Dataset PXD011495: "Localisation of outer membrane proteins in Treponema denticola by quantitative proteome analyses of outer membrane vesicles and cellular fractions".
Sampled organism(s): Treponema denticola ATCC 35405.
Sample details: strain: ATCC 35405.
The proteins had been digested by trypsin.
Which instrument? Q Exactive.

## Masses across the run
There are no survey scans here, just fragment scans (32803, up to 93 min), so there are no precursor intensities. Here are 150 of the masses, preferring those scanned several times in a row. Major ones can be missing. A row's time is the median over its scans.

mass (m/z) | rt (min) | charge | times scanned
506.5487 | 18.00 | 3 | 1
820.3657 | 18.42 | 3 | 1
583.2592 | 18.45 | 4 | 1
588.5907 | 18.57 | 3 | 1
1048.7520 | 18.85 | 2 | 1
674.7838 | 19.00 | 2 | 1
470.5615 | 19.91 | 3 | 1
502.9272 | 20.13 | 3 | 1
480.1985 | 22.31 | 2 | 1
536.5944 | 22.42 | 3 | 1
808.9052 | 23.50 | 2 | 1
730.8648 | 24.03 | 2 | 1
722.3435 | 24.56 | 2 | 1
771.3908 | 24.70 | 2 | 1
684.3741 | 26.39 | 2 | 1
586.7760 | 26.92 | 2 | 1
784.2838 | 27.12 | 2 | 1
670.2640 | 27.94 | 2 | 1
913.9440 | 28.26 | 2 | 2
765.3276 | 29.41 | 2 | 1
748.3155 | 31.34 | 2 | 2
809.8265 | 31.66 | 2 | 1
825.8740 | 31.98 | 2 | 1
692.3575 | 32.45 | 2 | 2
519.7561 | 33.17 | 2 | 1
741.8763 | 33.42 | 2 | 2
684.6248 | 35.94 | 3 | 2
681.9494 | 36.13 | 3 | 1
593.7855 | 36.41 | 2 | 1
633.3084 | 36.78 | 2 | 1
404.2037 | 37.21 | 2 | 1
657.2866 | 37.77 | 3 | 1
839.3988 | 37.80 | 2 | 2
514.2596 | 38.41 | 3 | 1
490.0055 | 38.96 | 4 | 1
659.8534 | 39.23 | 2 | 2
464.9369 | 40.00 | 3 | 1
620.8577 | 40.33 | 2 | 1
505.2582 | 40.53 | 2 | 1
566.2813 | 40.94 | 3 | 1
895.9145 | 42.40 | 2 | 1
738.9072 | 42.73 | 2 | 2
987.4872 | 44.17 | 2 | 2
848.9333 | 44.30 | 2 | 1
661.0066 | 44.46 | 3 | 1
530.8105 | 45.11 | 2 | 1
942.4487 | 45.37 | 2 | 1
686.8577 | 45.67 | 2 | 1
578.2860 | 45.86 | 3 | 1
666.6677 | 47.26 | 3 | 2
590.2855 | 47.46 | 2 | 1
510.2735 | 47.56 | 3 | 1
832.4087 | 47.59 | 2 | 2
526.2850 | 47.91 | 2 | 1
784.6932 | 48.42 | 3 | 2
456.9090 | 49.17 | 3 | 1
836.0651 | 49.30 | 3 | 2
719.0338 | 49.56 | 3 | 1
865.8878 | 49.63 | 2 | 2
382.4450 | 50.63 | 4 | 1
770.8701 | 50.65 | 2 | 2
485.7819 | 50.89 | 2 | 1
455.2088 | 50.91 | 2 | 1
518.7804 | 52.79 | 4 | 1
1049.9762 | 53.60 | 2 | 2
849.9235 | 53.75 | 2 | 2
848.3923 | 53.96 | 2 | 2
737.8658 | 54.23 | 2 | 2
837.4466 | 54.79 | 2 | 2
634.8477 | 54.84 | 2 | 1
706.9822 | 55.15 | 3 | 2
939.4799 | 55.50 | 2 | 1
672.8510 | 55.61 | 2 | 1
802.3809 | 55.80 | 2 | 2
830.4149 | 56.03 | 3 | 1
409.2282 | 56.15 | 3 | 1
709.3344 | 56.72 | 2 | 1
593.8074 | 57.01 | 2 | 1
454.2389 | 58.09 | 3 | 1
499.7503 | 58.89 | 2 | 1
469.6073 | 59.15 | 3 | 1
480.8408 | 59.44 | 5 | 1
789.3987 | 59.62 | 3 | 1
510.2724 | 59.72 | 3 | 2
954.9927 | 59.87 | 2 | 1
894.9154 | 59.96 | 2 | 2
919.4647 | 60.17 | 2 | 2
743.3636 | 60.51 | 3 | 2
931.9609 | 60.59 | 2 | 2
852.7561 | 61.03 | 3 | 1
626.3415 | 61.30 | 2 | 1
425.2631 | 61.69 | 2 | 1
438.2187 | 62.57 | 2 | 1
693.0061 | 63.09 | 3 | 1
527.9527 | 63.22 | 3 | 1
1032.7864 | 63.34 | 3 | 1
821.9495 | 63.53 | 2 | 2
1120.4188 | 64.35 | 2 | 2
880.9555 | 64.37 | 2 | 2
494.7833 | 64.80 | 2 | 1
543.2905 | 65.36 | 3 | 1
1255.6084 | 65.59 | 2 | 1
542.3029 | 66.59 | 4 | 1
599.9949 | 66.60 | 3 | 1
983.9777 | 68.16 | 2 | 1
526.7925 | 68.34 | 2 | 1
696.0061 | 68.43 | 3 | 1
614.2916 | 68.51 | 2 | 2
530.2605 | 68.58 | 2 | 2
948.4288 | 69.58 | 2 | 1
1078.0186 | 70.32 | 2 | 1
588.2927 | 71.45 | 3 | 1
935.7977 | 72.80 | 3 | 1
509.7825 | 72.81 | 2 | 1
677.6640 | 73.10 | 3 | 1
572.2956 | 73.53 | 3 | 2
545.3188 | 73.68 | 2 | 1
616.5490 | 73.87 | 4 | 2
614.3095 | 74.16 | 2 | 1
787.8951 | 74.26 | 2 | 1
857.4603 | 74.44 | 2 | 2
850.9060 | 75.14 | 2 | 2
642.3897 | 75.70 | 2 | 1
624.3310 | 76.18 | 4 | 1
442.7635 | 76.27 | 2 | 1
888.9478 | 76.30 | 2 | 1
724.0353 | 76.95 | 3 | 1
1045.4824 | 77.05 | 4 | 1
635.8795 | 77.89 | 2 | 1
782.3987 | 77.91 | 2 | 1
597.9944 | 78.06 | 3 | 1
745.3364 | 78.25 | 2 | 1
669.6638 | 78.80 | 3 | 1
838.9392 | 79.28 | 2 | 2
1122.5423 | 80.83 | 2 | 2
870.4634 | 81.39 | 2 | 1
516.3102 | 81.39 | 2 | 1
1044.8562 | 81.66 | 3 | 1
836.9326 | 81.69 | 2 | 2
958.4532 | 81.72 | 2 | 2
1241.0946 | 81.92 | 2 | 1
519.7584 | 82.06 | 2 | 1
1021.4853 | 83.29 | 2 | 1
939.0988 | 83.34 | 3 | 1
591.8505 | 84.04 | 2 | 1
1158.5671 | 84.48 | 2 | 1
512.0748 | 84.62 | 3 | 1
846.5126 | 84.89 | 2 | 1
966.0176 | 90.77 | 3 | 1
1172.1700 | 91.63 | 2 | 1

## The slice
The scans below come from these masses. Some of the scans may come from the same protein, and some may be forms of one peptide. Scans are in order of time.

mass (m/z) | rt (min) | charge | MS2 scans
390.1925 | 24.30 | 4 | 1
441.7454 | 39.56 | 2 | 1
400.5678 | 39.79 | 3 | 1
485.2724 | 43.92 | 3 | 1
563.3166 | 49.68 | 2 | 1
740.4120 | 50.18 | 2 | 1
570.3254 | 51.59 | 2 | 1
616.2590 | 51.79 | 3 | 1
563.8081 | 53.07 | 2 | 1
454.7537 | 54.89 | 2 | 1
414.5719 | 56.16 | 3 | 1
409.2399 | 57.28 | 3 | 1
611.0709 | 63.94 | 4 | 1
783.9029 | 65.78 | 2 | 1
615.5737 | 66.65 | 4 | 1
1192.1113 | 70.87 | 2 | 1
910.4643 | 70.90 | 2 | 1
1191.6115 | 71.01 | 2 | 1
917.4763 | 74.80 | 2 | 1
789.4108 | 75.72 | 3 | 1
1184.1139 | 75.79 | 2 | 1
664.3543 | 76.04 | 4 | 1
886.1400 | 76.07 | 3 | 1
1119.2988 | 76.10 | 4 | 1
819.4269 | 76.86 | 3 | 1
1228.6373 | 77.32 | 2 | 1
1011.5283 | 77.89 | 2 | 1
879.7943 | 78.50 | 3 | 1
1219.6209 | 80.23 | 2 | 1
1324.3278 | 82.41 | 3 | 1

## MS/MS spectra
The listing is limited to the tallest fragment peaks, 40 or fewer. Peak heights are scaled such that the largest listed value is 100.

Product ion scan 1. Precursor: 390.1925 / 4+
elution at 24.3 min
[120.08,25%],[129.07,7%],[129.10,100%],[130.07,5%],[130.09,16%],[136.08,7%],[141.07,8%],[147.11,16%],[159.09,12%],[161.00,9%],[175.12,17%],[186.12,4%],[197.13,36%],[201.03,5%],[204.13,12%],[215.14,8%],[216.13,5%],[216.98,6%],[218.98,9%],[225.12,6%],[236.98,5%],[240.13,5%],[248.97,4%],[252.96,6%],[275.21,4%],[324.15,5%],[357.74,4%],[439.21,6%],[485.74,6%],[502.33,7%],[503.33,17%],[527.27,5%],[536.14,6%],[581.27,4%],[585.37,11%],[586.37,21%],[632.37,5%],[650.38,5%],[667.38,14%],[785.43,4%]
Peak labels:
129.10,y1-H2O+
130.09,y1-NH3+
147.11,y1+
159.09,imm. W
186.12,y2-H2O+
204.13,y2+
215.14,a2+
225.12,b2-H2O+
439.21,y11+++
485.74,y8++
527.27,y4+
Sequence: ELGC(+57.02)KGEKEHWGK (confidence 90%)

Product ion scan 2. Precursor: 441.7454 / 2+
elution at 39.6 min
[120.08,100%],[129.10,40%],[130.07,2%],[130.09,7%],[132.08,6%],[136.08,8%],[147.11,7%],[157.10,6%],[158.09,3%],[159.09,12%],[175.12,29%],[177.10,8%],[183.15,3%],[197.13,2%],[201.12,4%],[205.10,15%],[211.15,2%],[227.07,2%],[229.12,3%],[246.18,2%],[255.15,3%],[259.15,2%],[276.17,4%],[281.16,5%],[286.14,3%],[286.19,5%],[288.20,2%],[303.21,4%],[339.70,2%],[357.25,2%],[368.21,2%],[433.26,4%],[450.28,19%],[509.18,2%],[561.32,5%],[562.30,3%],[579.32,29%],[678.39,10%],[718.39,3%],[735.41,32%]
Peak labels:
120.08,imm. F
129.10,int. GV-CO
157.10,int. GV
158.09,y1-NH3+
175.12,y1+
177.10,a2+
201.12,int. VE-CO
205.10,b2+
229.12,int. VE
276.17,a3+
281.16,y4-H2O++
286.14,int. GVE
286.19,y2-NH3+
303.21,y2+
339.70,y5++
368.21,y6++
433.26,y3-NH3+
450.28,y3+
561.32,y4-H2O+
562.30,y4-NH3+
579.32,y4+
678.39,y5+
718.39,y6-NH3+
735.41,y6+
Sequence: FGVEFKR (confidence 99%)

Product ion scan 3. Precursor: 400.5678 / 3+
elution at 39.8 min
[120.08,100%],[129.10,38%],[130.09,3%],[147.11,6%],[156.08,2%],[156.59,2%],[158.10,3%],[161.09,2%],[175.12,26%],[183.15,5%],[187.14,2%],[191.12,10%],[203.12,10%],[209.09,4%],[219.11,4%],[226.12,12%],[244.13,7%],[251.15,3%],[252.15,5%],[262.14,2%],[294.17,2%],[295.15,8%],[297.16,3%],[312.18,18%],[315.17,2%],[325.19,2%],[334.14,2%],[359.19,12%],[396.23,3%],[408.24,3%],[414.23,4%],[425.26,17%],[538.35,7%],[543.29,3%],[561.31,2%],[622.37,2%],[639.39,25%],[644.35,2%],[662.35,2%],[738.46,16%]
Peak labels:
120.08,imm. F
156.59,y2++
175.12,y1+
191.12,a2+
219.11,b2+
244.13,int. DK
251.15,int. IH
294.17,y2-H2O+
295.15,y2-NH3+
312.18,y2+
315.17,int. ADK
334.14,b3+
408.24,y3-NH3+
414.23,int. ADKV
425.26,y3+
538.35,y4+
543.29,b5-H2O+
561.31,b5+
639.39,y5+
644.35,b6-H2O+
662.35,b6+
738.46,y6+
Sequence: FADKVTIIHR (confidence 99%)

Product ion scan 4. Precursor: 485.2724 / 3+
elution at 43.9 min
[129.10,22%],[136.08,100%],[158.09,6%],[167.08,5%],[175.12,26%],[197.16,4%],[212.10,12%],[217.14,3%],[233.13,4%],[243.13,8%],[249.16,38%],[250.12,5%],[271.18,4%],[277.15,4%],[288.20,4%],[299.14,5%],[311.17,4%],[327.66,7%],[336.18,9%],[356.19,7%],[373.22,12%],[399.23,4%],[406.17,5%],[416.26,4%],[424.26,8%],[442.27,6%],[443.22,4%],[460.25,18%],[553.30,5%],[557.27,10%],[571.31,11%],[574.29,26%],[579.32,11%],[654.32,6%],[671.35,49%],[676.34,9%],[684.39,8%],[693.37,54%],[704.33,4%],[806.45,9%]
Peak labels:
158.09,y1-NH3+
175.12,y1+
212.10,int. PN
243.13,int. IE
277.15,b5-H2O++
299.14,int. PNS
311.17,b3-H2O+
327.66,y6-NH3++
336.18,y6++
373.22,y3+
424.26,b4-H2O+
442.27,b4+
443.22,y4-NH3+
460.25,y4+
553.30,b5-H2O+
557.27,y5-NH3+
571.31,b5+
574.29,y5+
654.32,y6-NH3+
671.35,y6+
684.39,b6+
Sequence: AEKIELVPNSPTR (confidence 99%)
Apparently also in the isolation window: YINYQLR, 2+, precursor 485.26. Ions: y2+ 288.20, y3+ 416.26, y4+ 579.32, y5+ 693.37, y6+ 806.45

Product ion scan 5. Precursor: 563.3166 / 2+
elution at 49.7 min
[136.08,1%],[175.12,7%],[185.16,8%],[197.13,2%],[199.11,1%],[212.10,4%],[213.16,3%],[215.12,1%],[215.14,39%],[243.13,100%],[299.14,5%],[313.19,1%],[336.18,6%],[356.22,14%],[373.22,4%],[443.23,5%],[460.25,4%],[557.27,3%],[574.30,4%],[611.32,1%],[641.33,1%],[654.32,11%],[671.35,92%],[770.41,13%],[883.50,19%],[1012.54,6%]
Against scan 4, this peptide measures about 328.18 Da lighter. The peaks in common include that scan's y1+, y3+, y4+, y5+, y6+ and y6++. Moved by the same mass: scan 4's b5+ to 243.13 (b2+ here), b6+ to 356.22 (b3+ here).
Peak labels:
175.12,y1+
185.16,int. LV-CO
197.13,int. VP
199.11,int. PT
212.10,int. PN
213.16,int. LV
215.14,a2+
243.13,b2+
299.14,int. PNS
336.18,y6++
356.22,b3+
373.22,y3+
443.23,y4-NH3+
460.25,y4+
557.27,y5-NH3+
574.30,y5+
654.32,y6-NH3+
671.35,y6+
770.41,y7+
883.50,y8+
1012.54,y9+
Sequence: IELVPNSPTR (confidence 99%)

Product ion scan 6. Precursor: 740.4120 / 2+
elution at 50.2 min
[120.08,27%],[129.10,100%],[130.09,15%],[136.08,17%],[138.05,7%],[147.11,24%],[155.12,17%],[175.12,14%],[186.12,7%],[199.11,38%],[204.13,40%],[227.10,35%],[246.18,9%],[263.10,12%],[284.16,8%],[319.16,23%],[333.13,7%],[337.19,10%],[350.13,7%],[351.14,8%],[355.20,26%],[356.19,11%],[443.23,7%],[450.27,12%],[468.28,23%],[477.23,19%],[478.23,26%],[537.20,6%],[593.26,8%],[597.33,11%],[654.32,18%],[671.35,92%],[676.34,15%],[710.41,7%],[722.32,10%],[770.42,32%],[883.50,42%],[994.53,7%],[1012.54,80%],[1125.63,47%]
Relative to scan 4, the neutral mass is about 26.01 Da heavier. The peaks in common include that scan's y1+ and y6+. Moved by the same mass: that scan's b4+ to 468.28, b5+ to 597.33, b6+ to 710.41.
Peak labels:
175.12,y1+
199.11,a2+
227.10,b2+
337.19,b3-H2O+
355.20,b3+
356.19,y3-NH3+
443.23,y4-NH3+
450.27,b4-H2O+
468.28,b4+
597.33,b5+
654.32,y6-NH3+
671.35,y6+
710.41,b6+
770.42,y7+
883.50,y8+
994.53,y9-H2O+
1012.54,y9+
1125.63,y10+
Sequence: (+26.02)-AEKIELVPNSPTR (confidence 85%)

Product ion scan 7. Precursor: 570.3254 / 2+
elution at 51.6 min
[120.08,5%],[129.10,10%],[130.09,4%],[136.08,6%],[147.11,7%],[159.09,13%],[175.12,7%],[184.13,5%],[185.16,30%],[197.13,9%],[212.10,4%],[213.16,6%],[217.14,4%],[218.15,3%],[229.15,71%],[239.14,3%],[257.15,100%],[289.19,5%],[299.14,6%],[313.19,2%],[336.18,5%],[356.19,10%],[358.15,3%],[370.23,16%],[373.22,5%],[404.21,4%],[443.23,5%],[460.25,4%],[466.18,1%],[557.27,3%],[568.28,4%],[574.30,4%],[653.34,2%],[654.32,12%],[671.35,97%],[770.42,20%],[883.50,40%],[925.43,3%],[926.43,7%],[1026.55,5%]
Compared with scan 5, the neutral mass is about 14.02 Da heavier. The peaks in common include scan 5's y1+, y3+, y4+, y5+, y6+, y6++, y7+ and y8+. Shifted by that mass: scan 5's b2+ to 257.15, b3+ to 370.23, y9+ to 1026.55.
Peak labels:
175.12,y1+
185.16,int. LV-CO
197.13,int. VP
212.10,int. PN
213.16,int. LV
229.15,a2+
239.14,b2-H2O+
257.15,b2+
299.14,int. PNS
336.18,y6++
356.19,y3-NH3+
370.23,b3+
373.22,y3+
443.23,y4-NH3+
460.25,y4+
557.27,y5-NH3+
574.30,y5+
653.34,y6-H2O+
654.32,y6-NH3+
671.35,y6+
770.42,y7+
883.50,y8+
1026.55,y9+
Sequence: IE(+14.02)LVPNSPTR (confidence 90%)

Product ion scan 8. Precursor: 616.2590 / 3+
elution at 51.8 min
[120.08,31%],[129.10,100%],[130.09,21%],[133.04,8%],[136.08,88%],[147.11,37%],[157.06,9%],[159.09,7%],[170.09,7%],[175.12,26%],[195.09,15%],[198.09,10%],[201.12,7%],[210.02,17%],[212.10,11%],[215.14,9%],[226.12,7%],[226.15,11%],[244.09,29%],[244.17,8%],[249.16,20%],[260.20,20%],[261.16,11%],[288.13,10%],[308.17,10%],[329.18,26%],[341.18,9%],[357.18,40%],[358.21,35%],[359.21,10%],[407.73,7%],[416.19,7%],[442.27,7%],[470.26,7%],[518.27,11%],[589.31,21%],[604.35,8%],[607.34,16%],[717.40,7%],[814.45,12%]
Peak labels: none made
Sequence: not identified

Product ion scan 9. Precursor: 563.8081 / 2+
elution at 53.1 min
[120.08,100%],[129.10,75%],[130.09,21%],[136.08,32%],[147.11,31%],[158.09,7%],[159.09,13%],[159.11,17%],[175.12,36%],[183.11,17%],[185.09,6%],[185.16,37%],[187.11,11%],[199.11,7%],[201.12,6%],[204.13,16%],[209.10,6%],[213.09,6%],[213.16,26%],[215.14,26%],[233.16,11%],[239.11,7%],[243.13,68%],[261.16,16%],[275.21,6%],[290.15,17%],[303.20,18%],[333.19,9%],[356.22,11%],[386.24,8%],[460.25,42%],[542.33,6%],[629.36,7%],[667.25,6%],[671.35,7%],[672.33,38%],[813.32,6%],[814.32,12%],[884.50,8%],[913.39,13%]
Compared with scan 5, this peptide measures about 0.98 Da heavier. The peaks in common include that scan's b2+, y1+ and y4+. Shifted by that mass: scan 5's y6+ to 672.33.
Peak labels:
158.09,y1-NH3+
175.12,y1+
215.14,a2+
243.13,b2+
460.25,y4+
672.33,y6+
Sequence: IELVPN(+0.98)SPTR (confidence 99%)

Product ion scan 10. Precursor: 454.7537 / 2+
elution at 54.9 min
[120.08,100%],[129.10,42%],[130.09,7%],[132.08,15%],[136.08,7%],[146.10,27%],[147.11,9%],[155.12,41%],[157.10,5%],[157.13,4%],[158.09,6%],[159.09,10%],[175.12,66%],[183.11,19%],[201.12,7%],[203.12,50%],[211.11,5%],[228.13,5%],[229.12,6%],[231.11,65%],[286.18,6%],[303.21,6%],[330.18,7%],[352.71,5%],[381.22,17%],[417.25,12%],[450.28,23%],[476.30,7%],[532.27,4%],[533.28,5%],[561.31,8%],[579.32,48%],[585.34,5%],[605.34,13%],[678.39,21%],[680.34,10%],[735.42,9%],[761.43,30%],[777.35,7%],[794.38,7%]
Peak labels:
120.08,imm. F
129.10,int. GV-CO
146.10,a1+
157.10,int. GV
158.09,y1-NH3+
175.12,y1+
201.12,int. VE-CO
203.12,a2+
211.11,int. VE-H2O
229.12,int. VE
231.11,b2+
286.18,y2-NH3+
303.21,y2+
330.18,b3+
450.28,y3+
561.31,y4-H2O+
579.32,y4+
678.39,y5+
735.42,y6+
Sequence: (+26.02)-FGVEFKR (confidence 35%)

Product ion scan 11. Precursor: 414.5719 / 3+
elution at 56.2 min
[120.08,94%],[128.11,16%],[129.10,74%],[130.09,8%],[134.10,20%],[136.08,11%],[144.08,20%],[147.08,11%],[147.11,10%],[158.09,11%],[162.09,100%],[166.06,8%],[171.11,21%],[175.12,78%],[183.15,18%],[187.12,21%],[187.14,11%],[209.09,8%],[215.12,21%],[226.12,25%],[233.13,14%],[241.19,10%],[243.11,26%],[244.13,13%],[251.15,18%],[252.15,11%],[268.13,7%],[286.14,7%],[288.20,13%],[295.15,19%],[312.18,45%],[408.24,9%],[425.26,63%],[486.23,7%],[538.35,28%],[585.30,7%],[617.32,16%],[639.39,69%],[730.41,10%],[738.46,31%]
Compared with scan 3, the neutral mass is about 42.01 Da heavier. Shared peaks include scan 3's y1+, y2+, y3+, y4+, y5+ and y6+.
Peak labels:
120.08,imm. F
158.09,y1-NH3+
162.09,a1+
175.12,y1+
233.13,a2+
243.11,b2-H2O+
244.13,int. DK
251.15,int. IH
295.15,y2-NH3+
312.18,y2+
408.24,y3-NH3+
425.26,y3+
486.23,b4-H2O+
538.35,y4+
585.30,b5-H2O+
639.39,y5+
738.46,y6+
Sequence: (+42.01)-FADKVTIIHR (confidence 90%)

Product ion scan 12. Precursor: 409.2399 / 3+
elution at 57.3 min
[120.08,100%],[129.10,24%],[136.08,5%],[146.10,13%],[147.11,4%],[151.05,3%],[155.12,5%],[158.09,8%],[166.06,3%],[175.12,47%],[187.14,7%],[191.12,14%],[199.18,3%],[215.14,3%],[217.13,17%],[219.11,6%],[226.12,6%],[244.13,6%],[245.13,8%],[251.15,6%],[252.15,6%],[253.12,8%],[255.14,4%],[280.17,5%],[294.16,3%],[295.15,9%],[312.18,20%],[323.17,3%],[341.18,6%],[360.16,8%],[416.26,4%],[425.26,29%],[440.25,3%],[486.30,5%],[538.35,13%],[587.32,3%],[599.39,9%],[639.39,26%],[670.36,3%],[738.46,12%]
Relative to scan 3, the neutral mass is about 26.02 Da heavier. Recurring here: scan 3's y1+, y2+, y3+, y4+, y5+ and y6+. Moved by the same mass: scan 3's b2+ to 245.13, b3+ to 360.16, b5+ to 587.32.
Peak labels:
120.08,imm. F
146.10,a1+
158.09,y1-NH3+
175.12,y1+
187.14,int. TI-CO
215.14,int. TI
217.13,a2+
244.13,int. DK
245.13,b2+
251.15,int. IH
294.16,b5++
295.15,y2-NH3+
312.18,y2+
360.16,b3+
425.26,y3+
538.35,y4+
587.32,b5+
639.39,y5+
670.36,b6-H2O+
738.46,y6+
Sequence: (+26.02)-FADKVTIIHR (confidence 85%)

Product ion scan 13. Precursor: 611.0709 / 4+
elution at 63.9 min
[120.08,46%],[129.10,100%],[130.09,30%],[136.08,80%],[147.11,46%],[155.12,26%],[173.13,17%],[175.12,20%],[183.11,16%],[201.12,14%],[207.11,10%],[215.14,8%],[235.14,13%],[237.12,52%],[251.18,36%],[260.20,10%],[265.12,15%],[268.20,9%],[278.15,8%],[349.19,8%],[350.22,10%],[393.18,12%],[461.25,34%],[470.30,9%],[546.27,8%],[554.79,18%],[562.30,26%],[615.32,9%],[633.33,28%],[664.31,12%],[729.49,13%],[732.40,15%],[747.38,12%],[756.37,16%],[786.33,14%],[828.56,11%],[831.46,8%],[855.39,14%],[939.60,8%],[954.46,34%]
Peak labels:
136.08,imm. Y
175.12,y1+
350.22,b3+
461.25,y5+
562.30,y6+
615.32,y7-H2O+
633.33,y7+
664.31,b12++
732.40,y8+
747.38,b8+
756.37,b14++
Sequence: IVHGSD(-18.01)GVKYEC(+57.02)LAVVVATGASAR (confidence 25%); alternatively IVHGS(-18.01)DGVKYEC(+57.02)LAVVVATGASAR (confidence 15%)
Too few site-determining ions to place the modification firmly.

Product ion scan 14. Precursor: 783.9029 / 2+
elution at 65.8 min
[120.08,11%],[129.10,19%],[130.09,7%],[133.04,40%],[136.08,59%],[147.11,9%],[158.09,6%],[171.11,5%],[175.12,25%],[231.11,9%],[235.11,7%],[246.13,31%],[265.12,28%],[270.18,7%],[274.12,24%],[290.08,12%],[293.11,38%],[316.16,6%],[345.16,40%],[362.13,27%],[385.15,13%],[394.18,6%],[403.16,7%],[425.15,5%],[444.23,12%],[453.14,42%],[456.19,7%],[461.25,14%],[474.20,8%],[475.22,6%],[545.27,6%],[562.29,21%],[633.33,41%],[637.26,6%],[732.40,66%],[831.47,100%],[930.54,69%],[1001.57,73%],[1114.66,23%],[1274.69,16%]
Peak labels:
133.04,imm. C(cam)
136.08,imm. Y
158.09,y1-NH3+
171.11,int. AV
175.12,y1+
246.13,int. C(+57.02)L-CO
265.12,a2+
270.18,int. AVV
274.12,int. C(+57.02)L
290.08,int. EC(+57.02)
293.11,b2+
316.16,y3-NH3+
345.16,int. C(+57.02)LA
385.15,int. EC(+57.02)L-H2O
403.16,int. EC(+57.02)L
425.15,a3+
444.23,int. C(+57.02)LAV
453.14,b3+
461.25,y5+
474.20,int. EC(+57.02)LA
545.27,y6-NH3+
562.29,y6+
633.33,y7+
637.26,b5+
732.40,y8+
831.47,y9+
930.54,y10+
1001.57,y11+
1114.66,y12+
1274.69,y13+
Sequence: YEC(+57.02)LAVVVATGASAR (confidence 99%)

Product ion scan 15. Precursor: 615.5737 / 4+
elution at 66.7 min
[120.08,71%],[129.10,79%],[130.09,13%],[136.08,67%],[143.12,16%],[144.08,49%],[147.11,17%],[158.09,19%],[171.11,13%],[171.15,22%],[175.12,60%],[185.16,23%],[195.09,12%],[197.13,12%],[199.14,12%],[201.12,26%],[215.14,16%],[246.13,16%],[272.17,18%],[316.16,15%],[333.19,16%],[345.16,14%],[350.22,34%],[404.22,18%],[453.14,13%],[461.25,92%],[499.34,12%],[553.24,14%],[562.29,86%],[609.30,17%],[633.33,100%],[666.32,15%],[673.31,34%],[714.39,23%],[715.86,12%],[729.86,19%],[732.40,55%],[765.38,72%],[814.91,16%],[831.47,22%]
Compared with scan 14, the neutral mass is about 892.47 Da heavier. Recurring here: that scan's y1+, y5+, y6+, y7+, y8+ and y9+.
Peak labels:
136.08,imm. Y
143.12,int. AV-CO
158.09,y1-NH3+
171.11,int. AV
171.15,int. VV-CO
175.12,y1+
185.16,a2+
195.09,int. HG
199.14,int. VV
316.16,y3-NH3+
333.19,y3+
345.16,int. C(+57.02)LA
350.22,b3+
404.22,y4+
453.14,int. YEC(+57.02)
461.25,y5+
562.29,y6+
609.30,b6+
633.33,y7+
666.32,b7+
673.31,b12++
714.39,y8-H2O+
729.86,b13++
732.40,y8+
814.91,b15++
831.47,y9+
Sequence: IVHGSDGVKYEC(+57.02)LAVVVATGASAR (confidence 99%)

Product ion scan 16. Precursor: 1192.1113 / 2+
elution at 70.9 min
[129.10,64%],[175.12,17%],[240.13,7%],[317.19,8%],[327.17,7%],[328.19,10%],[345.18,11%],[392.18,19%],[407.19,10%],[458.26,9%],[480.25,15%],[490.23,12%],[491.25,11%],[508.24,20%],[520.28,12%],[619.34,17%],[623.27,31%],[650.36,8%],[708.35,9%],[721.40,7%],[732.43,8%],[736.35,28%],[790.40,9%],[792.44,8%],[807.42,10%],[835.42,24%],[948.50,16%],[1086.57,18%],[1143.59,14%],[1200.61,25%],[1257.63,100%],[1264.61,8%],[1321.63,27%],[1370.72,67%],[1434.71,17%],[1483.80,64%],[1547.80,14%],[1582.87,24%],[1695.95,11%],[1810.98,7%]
Peak labels:
175.12,y1+
317.19,y3+
327.17,b3-H2O+
328.19,int. DLV
345.18,b3+
392.18,int. YDL
407.19,int. KYD
480.25,y4+
490.23,b4-H2O+
491.25,int. YDLV
508.24,b4+
520.28,int. KYDL
623.27,b5+
650.36,y6+
708.35,a6+
721.40,y7+
736.35,b6+
792.44,y8+
807.42,a7+
835.42,b7+
948.50,b8+
1086.57,y12-CH4SO+
1143.59,y13-CH4SO+
1200.61,y14-CH4SO+
1257.63,y15-CH4SO+
1264.61,y14+
1321.63,y15+
1370.72,y16-CH4SO+
1434.71,y16+
1483.80,y17-CH4SO+
1547.80,y17+
1582.87,y18-CH4SO+
1695.95,y19-CH4SO+
1810.98,y20-CH4SO+
Sequence: SEKYDLVIIGGGPGGM(+15.99)AAGIYAAR at M+1 (confidence 90%); alternatively SEKYDLVIIGGGP(+15.99)GGMAAGIYAAR at M+1 (confidence 10%)
Too few site-determining ions to place the modification firmly.

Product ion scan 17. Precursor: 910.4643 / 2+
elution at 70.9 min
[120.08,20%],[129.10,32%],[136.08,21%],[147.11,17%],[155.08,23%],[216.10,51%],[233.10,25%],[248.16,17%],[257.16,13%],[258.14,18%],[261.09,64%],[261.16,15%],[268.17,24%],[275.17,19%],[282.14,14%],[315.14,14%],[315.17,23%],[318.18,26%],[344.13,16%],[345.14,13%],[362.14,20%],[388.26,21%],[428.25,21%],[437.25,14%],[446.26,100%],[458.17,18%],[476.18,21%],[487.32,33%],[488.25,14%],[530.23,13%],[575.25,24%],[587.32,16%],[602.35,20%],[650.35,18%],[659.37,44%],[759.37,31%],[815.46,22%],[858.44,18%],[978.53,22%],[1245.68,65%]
Peak labels:
129.10,y1-H2O+
136.08,imm. Y
147.11,y1+
155.08,int. PG
216.10,int. TN
233.10,a2+
257.16,y2-H2O+
258.14,y2-NH3+
261.09,b2+
268.17,int. PGI
275.17,y2+
315.17,int. TNV
344.13,b3-H2O+
345.14,int. ETN
362.14,b3+
388.26,y3+
458.17,b4-H2O+
476.18,b4+
487.32,y4+
488.25,int. PGIYG
575.25,b5+
587.32,int. PGIYGV
602.35,y5+
659.37,y6+
815.46,y8+
978.53,y9+
1245.68,y12+
Sequence: METNVPGIYGVGDVIQK (confidence 99%)

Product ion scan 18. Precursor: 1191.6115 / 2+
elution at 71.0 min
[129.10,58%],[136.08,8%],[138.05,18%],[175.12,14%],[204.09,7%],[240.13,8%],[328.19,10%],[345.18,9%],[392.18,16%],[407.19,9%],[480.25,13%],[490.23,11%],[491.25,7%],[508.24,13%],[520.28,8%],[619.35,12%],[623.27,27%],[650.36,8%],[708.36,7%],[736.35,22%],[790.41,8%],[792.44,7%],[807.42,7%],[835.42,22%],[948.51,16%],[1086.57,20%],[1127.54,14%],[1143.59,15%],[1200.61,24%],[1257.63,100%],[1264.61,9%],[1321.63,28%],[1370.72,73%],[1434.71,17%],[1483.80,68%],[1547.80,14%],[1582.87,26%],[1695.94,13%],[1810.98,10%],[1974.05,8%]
Peak labels:
136.08,imm. Y
175.12,y1+
328.19,int. DLV
345.18,b3+
392.18,int. YDL
407.19,int. KYD
480.25,y4+
490.23,b4-H2O+
491.25,int. YDLV
508.24,b4+
520.28,int. KYDL
623.27,b5+
650.36,y6+
708.36,a6+
736.35,b6+
792.44,y8+
807.42,a7+
835.42,b7+
948.51,b8+
1086.57,y12-CH4SO+
1143.59,y13-CH4SO+
1200.61,y14-CH4SO+
1257.63,y15-CH4SO+
1264.61,y14+
1321.63,y15+
1370.72,y16-CH4SO+
1434.71,y16+
1483.80,y17-CH4SO+
1547.80,y17+
1582.87,y18-CH4SO+
1810.98,y20-CH4SO+
1974.05,y21-CH4SO+
Sequence: SEKYDLVIIGGGPGGM(+15.99)AAGIYAAR (confidence 99%)

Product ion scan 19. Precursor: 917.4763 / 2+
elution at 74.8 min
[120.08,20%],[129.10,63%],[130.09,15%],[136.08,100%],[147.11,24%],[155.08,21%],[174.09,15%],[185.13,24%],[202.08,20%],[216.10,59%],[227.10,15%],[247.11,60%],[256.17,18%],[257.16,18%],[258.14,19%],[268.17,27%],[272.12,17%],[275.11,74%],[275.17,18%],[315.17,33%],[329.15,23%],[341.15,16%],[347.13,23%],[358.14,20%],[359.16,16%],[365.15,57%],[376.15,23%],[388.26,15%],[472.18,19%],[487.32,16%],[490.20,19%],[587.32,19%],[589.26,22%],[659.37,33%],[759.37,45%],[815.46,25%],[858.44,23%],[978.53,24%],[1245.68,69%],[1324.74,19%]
Compared with scan 17, the neutral mass is about 14.02 Da heavier. The peaks in common include scan 17's y1+, y2+, y3+, y4+, y6+, y8+, y9+ and y12+. Shifted by that mass: scan 17's b3+ to 376.15, b4+ to 490.20, b5+ to 589.26.
Peak labels:
129.10,y1-H2O+
130.09,y1-NH3+
136.08,imm. Y
147.11,y1+
155.08,int. PG
216.10,int. TN
247.11,a2+
257.16,y2-H2O+
258.14,y2-NH3+
268.17,int. PGI
272.12,int. VGD
275.11,b2+
275.17,y2+
315.17,int. TNV
341.15,int. E(+14.02)TN-H2O
358.14,b3-H2O+
359.16,int. E(+14.02)TN
376.15,b3+
388.26,y3+
472.18,b4-H2O+
487.32,y4+
490.20,b4+
587.32,int. PGIYGV
589.26,b5+
659.37,y6+
815.46,y8+
978.53,y9+
1245.68,y12+
Sequence: ME(+14.02)TNVPGIYGVGDVIQK (confidence 90%)

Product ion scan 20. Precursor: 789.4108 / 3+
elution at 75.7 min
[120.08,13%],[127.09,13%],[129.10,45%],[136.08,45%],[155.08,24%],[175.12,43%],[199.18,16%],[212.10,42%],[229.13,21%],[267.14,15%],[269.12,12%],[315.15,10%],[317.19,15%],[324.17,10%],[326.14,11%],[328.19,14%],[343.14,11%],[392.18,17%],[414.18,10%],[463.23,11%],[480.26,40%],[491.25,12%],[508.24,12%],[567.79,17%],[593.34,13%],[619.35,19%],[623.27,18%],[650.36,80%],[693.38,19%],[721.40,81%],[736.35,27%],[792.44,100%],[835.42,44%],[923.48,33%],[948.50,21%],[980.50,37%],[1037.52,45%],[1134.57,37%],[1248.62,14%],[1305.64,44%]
Compared with scan 18, this peptide measures about 16.00 Da lighter. Shared peaks include scan 18's b5+, b6+, b7+, b8+, y1+, y4+, y6+ and y8+. Moved by the same mass: that scan's y14+ to 1248.62, y15+ to 1305.64.
Peak labels:
127.09,int. GP-CO
136.08,imm. Y
155.08,int. GP
175.12,y1+
212.10,int. GGP
229.13,y2-NH3+
269.12,int. GGGP
317.19,y3+
328.19,int. DLV
343.14,int. PGGM
392.18,int. YDL
414.18,int. PGGMA
463.23,y4-NH3+
480.26,y4+
491.25,int. YDLV
508.24,b4+
567.79,y12++
593.34,y5+
623.27,b5+
650.36,y6+
721.40,y7+
736.35,b6+
792.44,y8+
835.42,b7+
923.48,y9+
948.50,b8+
980.50,y10+
1037.52,y11+
1134.57,y12+
1248.62,y14+
1305.64,y15+
Sequence: SEKYDLVIIGGGPGGMAAGIYAAR (confidence 99%)

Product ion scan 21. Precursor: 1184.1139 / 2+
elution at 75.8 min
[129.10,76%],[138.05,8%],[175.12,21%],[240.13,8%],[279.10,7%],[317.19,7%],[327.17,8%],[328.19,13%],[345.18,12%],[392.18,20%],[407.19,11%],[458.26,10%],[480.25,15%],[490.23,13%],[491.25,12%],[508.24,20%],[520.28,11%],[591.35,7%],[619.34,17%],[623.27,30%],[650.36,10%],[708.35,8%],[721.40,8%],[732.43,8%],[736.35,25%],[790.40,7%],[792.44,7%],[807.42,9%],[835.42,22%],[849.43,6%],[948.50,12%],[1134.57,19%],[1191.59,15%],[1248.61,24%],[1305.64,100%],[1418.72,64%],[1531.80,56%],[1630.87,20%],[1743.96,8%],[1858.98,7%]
Peak labels:
175.12,y1+
279.10,int. YD
317.19,y3+
327.17,b3-H2O+
328.19,int. DLV
345.18,b3+
392.18,int. YDL
407.19,int. KYD
480.25,y4+
490.23,b4-H2O+
491.25,int. YDLV
508.24,b4+
520.28,int. KYDL
623.27,b5+
650.36,y6+
708.35,a6+
721.40,y7+
736.35,b6+
792.44,y8+
807.42,y18-NH3++
835.42,b7+
948.50,b8+
1134.57,y12+
1191.59,y13+
1248.61,y14+
1305.64,y15+
1418.72,y16+
1531.80,y17+
1630.87,y18+
1743.96,y19+
1858.98,y20+
Sequence: SEKYDLVIIGGGPGGMAAGIYAAR at M+1 (confidence 99%)

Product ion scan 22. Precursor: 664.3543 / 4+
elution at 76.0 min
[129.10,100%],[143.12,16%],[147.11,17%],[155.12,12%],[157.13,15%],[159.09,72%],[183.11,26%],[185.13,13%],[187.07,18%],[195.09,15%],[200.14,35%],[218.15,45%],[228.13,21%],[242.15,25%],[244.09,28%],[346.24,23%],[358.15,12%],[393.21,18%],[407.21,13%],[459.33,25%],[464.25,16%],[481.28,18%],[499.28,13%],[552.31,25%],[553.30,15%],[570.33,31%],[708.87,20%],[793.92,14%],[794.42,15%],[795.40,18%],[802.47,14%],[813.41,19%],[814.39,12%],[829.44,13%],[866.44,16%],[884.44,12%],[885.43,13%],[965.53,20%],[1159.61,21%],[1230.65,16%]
Peak labels:
129.10,y1-H2O+
147.11,y1+
157.13,int. AL-CO
159.09,imm. W
185.13,int. AL
187.07,int. AD
195.09,int. GH
200.14,a2+
218.15,y2+
228.13,b2+
242.15,int. GAL
244.09,int. ADG
346.24,y3+
358.15,int. GHY
459.33,y4+
481.28,b5-H2O+
499.28,b5+
552.31,b6-H2O+
570.33,b6+
708.87,y12++
793.92,y14++
794.42,y14++ 13C
795.40,b9-H2O+
802.47,y7+
813.41,b9+
829.44,y15++
866.44,b10-H2O+
884.44,b10+
965.53,y8+
1159.61,y10+
1230.65,y11+
Sequence: QVVTAAADGALAGIWAGHYIDDIKAK (confidence 99%)

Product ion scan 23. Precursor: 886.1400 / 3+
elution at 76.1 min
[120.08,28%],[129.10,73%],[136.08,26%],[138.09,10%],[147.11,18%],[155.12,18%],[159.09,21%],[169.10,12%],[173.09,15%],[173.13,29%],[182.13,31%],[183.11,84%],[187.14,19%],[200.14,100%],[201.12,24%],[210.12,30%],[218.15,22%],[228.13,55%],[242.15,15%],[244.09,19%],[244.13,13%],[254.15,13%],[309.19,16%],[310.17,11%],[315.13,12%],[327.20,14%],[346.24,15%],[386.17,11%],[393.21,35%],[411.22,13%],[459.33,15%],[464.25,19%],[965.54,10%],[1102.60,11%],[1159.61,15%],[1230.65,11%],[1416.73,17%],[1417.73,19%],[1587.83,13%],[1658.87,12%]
Peak labels:
129.10,y1-H2O+
136.08,imm. Y
147.11,y1+
159.09,imm. W
173.09,int. TA
200.14,a2+
201.12,y2-NH3+
210.12,b2-H2O+
218.15,y2+
228.13,b2+
242.15,int. GAL
244.09,int. ADG
244.13,int. TAA
309.19,b3-H2O+
310.17,b3-NH3+
315.13,int. AADG
327.20,b3+
346.24,y3+
411.22,b4-NH3+
459.33,y4+
965.54,y8+
1159.61,y10+
1230.65,y11+
1416.73,y12+
1417.73,y12+ 13C
Sequence: QVVTAAADGALAGIWAGHYIDDIKAK at M+2 (confidence 90%)

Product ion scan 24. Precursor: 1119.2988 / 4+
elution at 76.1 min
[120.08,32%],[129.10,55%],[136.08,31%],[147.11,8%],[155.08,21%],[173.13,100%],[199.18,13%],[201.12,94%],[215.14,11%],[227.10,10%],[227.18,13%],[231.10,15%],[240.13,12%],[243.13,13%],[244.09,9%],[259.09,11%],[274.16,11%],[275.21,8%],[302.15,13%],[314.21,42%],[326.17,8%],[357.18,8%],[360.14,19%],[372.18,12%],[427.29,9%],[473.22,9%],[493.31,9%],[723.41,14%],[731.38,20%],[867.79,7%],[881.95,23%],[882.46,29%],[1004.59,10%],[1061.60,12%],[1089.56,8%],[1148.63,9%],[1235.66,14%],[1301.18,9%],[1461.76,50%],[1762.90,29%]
Peak labels:
120.08,imm. F
129.10,y1-H2O+
136.08,imm. Y
147.11,y1+
155.08,int. PG
173.13,a2+
199.18,int. IL-CO
201.12,b2+
215.14,int. IT
227.10,int. PE
227.18,int. IL
231.10,int. TE
243.13,int. LE
244.09,int. EN
259.09,int. EE
275.21,y2+
302.15,int. PGF
314.21,b3+
357.18,int. IEN
360.14,int. TEE
372.18,int. LEE
427.29,b4+
473.22,int. ITEE
493.31,y4+
723.41,y6+
731.38,y14++
881.95,y17++
882.46,y17++ 13C
1061.60,y10+
1148.63,y11+
1235.66,y12+
1461.76,y14+
1762.90,y17+
Sequence: TVILEEKPNQGGQC(+57.02)YITEEIENYPGFPESSGPALTEAFKK at M+3 (confidence 80%)

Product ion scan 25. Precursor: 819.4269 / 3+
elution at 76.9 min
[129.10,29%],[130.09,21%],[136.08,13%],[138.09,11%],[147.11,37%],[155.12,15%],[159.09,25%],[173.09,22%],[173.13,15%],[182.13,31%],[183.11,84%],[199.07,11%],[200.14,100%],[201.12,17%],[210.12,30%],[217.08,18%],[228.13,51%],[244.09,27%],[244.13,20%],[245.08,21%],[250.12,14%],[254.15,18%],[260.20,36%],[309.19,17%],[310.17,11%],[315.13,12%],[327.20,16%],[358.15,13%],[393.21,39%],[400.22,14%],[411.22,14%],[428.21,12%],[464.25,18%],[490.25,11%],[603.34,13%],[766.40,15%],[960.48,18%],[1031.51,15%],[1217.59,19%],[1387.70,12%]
Peak labels:
129.10,y1-H2O+
130.09,y1-NH3+
136.08,imm. Y
147.11,y1+
159.09,imm. W
173.09,int. TA
173.13,int. VT-CO
183.11,int. VT-H2O
200.14,a2+
201.12,int. VT
210.12,b2-H2O+
228.13,b2+
244.09,int. ADG
244.13,int. TAA
260.20,y2+
309.19,b3-H2O+
310.17,b3-NH3+
315.13,int. AADG
327.20,b3+
358.15,int. GHY
411.22,b4-NH3+
490.25,y4+
603.34,y5+
766.40,y6+
960.48,y8+
1031.51,y9+
1217.59,y10+
1387.70,y12+
Sequence: QVVTAAADGALAGIWAGHYIDDIK at M+1 (confidence 90%)

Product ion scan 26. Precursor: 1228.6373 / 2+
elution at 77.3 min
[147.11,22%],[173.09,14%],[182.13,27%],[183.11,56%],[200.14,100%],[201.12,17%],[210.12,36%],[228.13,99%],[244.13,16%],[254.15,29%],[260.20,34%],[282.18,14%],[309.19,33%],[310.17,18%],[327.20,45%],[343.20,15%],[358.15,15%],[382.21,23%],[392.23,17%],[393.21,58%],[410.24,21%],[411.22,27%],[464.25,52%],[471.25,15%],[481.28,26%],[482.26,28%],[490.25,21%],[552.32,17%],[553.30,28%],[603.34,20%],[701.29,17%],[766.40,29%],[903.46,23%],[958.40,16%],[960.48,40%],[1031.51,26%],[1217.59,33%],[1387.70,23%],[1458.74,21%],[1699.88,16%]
Peak labels:
147.11,y1+
173.09,int. TA
183.11,int. VT-H2O
200.14,a2+
201.12,int. VT
210.12,b2-H2O+
228.13,b2+
244.13,int. TAA
260.20,y2+
309.19,b3-H2O+
310.17,b3-NH3+
327.20,b3+
343.20,int. VTAA
358.15,int. GHY
410.24,b4-H2O+
411.22,b4-NH3+
481.28,b5-H2O+
482.26,b5-NH3+
490.25,y4+
552.32,b6-H2O+
553.30,b6-NH3+
603.34,y5+
766.40,y6+
903.46,y7+
960.48,y8+
1031.51,y9+
1217.59,y10+
1387.70,y12+
1458.74,y13+
1699.88,y16+
Sequence: QVVTAAADGALAGIWAGHYIDDIK at M+1 (confidence 99%)

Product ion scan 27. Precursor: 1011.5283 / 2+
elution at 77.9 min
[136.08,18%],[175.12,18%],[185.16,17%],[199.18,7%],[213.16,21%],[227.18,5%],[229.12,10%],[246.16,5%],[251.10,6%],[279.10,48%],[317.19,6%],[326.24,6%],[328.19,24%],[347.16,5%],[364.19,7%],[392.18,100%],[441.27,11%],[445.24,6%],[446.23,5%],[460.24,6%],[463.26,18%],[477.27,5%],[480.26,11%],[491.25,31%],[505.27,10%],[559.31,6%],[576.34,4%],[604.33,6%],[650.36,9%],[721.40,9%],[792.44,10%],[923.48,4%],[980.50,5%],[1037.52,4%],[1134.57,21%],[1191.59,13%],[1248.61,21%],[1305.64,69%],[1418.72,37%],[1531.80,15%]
Compared with scan 20, the neutral mass is about 344.17 Da lighter. The peaks in common include that scan's y7+, y8+, y9+, y10+, y11+, y12+, y14+ and y15+. Shifted by that mass: that scan's b5+ to 279.10 (b2+ here), b6+ to 392.18 (b3+ here), b7+ to 491.25 (b4+ here), b8+ to 604.33 (b5+ here).
Peak labels:
136.08,imm. Y
175.12,y1+
185.16,int. LV-CO
199.18,int. II-CO
213.16,int. LV
227.18,int. II
229.12,int. DL
246.16,y2+
251.10,a2+
279.10,b2+
317.19,y3+
326.24,int. LVI
328.19,int. DLV
364.19,a3+
392.18,b3+
441.27,int. DLVI
463.26,a4+
480.26,y4+
491.25,b4+
576.34,a5+
604.33,b5+
650.36,y6+
721.40,y7+
792.44,y8+
923.48,y9+
980.50,y10+
1037.52,y11+
1134.57,y12+
1191.59,y13+
1248.61,y14+
1305.64,y15+
1418.72,y16+
1531.80,y17+
Sequence: YDLVIIGGGPGGMAAGIYAAR (confidence 99%)

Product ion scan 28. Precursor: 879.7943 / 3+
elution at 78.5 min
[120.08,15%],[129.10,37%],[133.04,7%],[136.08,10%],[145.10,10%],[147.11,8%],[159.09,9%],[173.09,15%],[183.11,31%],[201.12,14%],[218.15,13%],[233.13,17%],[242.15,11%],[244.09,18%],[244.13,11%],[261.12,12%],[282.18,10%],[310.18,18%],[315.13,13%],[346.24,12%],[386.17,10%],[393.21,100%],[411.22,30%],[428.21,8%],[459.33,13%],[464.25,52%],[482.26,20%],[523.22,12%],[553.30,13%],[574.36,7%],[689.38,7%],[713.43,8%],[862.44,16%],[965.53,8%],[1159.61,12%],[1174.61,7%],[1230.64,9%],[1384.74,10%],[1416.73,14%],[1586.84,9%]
Against scan 22, the neutral mass is about 17.03 Da lighter. Recurring here: scan 22's y1+, y2+, y3+, y4+, y8+, y10+ and y11+. Moved by the same mass: that scan's b5+ to 482.26, b6+ to 553.30.
Peak labels:
129.10,y1-H2O+
136.08,imm. Y
145.10,int. TA-CO
147.11,y1+
159.09,imm. W
173.09,int. TA
183.11,a2+
201.12,y2-NH3+
218.15,y2+
242.15,int. GAL
244.09,int. ADG
244.13,int. TAA
282.18,a3+
310.18,b3+
315.13,int. AADG
346.24,y3+
393.21,b4-H2O+
411.22,b4+
459.33,y4+
464.25,b5-H2O+
482.26,b5+
553.30,b6+
574.36,y5+
689.38,y6+
965.53,y8+
1159.61,y10+
1230.64,y11+
1416.73,y12+
1586.84,y14+
Sequence: (-17.03)-QVVTAAADGALAGIWAGHYIDDIKAK (confidence 99%)

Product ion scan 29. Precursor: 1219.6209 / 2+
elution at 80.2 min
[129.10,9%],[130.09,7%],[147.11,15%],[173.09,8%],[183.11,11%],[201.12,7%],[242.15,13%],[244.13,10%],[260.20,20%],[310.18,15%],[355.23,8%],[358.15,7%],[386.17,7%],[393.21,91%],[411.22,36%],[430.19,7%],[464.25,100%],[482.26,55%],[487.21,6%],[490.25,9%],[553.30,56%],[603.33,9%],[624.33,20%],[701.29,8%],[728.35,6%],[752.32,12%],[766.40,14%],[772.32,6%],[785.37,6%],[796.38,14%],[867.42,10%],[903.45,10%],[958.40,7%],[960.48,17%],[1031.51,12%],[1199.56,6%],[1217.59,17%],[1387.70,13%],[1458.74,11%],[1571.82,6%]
Relative to scan 28, this peptide measures about 199.13 Da lighter. Shared peaks include scan 28's b3+, b4+, b5+, b6+ and y1+. Shifted by that mass: scan 28's y4+ to 260.20 (y2+ here), y6+ to 490.25 (y4+ here), y8+ to 766.40 (y6+ here), y10+ to 960.48 (y8+ here), y11+ to 1031.51 (y9+ here).
Peak labels:
129.10,y1-H2O+
130.09,y1-NH3+
147.11,y1+
173.09,int. TA
183.11,a2+
201.12,int. VT
242.15,int. GAL
244.13,int. TAA
260.20,y2+
310.18,b3+
355.23,int. LAGI
358.15,int. GHY
393.21,b4-H2O+
411.22,b4+
464.25,b5-H2O+
482.26,b5+
490.25,y4+
553.30,b6+
603.33,y5+
624.33,b7+
766.40,y6+
796.38,b9+
867.42,b10+
903.45,y7+
960.48,y8+
1031.51,y9+
1217.59,y10+
1387.70,y12+
1458.74,y13+
1571.82,y14+
Sequence: (-17.03)-QVVTAAADGALAGIWAGHYIDDIK (confidence 99%)

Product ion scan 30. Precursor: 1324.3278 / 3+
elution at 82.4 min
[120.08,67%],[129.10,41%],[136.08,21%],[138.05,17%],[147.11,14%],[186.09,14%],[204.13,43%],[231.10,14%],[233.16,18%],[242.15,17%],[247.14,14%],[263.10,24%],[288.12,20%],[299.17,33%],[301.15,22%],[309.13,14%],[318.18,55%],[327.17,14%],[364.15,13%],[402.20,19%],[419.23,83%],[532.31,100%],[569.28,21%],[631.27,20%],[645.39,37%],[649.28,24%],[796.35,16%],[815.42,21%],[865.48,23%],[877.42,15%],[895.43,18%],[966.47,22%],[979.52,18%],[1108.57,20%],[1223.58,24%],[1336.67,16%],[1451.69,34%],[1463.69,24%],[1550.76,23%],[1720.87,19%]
Peak labels:
120.08,imm. F
129.10,y1-H2O+
136.08,imm. Y
147.11,y1+
186.09,int. QG
204.13,y2+
231.10,int. TE
242.15,int. IQ
247.14,int. VF
263.10,b2+
288.12,int. TEG
299.17,int. IQG
301.15,y3-NH3+
318.18,y3+
327.17,int. PQT
364.15,b3+
402.20,y4-NH3+
419.23,y4+
532.31,y5+
631.27,b6-H2O+
645.39,y6+
649.28,b6+
796.35,b7+
865.48,y8+
877.42,b8-H2O+
895.43,b8+
979.52,y9+
1108.57,y10+
1223.58,y11+
1336.67,y12+
1451.69,y13+
1463.69,b13+
1550.76,y14+
1720.87,y16+
Sequence: FDTEGVFVFIGHNPQTAFIQGLVDLDENGYILTNGK at M+2 (confidence 85%); alternatively FDTEGVFVFIGHNPQ(+0.98)TAFIQGLVDLDENGYILTNGK at M+1 (confidence 5%)
The 1 Da shift has two readings: isotope or deamidation.

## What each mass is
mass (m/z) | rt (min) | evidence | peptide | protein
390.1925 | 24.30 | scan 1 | ELGC(+57.02)KGEKEHWGK | trxB
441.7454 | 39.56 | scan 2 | FGVEFKR | trxB
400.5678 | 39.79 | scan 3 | FADKVTIIHR | trxB
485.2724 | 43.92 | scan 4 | AEKIELVPNSPTR | trxB
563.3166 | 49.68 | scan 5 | IELVPNSPTR | trxB
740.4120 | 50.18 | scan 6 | (+26.02)-AEKIELVPNSPTR | trxB
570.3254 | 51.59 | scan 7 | IE(+14.02)LVPNSPTR | trxB
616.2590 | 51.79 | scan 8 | not assigned | -
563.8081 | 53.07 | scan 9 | IELVPN(+0.98)SPTR | trxB
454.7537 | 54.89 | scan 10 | (+26.02)-FGVEFKR (only a guess) | trxB, if the peptide is right
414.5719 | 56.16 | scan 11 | (+42.01)-FADKVTIIHR | trxB
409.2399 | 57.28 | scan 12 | (+26.02)-FADKVTIIHR | trxB
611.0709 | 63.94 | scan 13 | IVHGSD(-18.01)GVKYEC(+57.02)LAVVVATGASAR (only a guess) | trxB, if the peptide is right
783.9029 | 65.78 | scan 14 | YEC(+57.02)LAVVVATGASAR | trxB
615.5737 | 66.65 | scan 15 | IVHGSDGVKYEC(+57.02)LAVVVATGASAR | trxB
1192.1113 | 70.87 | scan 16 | SEKYDLVIIGGGPGGM(+15.99)AAGIYAAR at M+1 (site uncertain) | trxB
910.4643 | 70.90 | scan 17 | METNVPGIYGVGDVIQK | trxB
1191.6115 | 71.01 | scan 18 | SEKYDLVIIGGGPGGM(+15.99)AAGIYAAR | trxB
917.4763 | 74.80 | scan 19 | ME(+14.02)TNVPGIYGVGDVIQK | trxB
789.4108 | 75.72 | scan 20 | SEKYDLVIIGGGPGGMAAGIYAAR | trxB
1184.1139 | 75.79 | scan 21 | SEKYDLVIIGGGPGGMAAGIYAAR at M+1 | trxB
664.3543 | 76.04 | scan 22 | QVVTAAADGALAGIWAGHYIDDIKAK | trxB
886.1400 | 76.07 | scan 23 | QVVTAAADGALAGIWAGHYIDDIKAK at M+2 | trxB
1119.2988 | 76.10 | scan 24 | TVILEEKPNQGGQC(+57.02)YITEEIENYPGFPESSGPALTEAFKK at M+3 (uncertain) | trxB, if the peptide is right
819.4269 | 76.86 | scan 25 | QVVTAAADGALAGIWAGHYIDDIK at M+1 | trxB
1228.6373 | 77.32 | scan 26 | QVVTAAADGALAGIWAGHYIDDIK at M+1 | trxB
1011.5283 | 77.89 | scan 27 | YDLVIIGGGPGGMAAGIYAAR | trxB
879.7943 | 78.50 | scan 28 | (-17.03)-QVVTAAADGALAGIWAGHYIDDIKAK | trxB
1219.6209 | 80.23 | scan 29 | (-17.03)-QVVTAAADGALAGIWAGHYIDDIK | trxB
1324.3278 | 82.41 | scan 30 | FDTEGVFVFIGHNPQTAFIQGLVDLDENGYILTNGK at M+2 | trxB

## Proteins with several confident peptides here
- Scans 1, 2, 3, 4, 5, 6, 7, 9, 11, 12, 14, 15, 16, 17, 18, 19, 20, 21, 22, 23, 25, 26, 27, 28, 29 and 30: 13 peptides of Thioredoxin reductase (trxB, Q73PQ4). These scans cover residues 2-25, 74-80, 83-132, 169-178, 231-283 and 287-312 of its 317 residues. Scans 10, 13 and 24 may belong here too.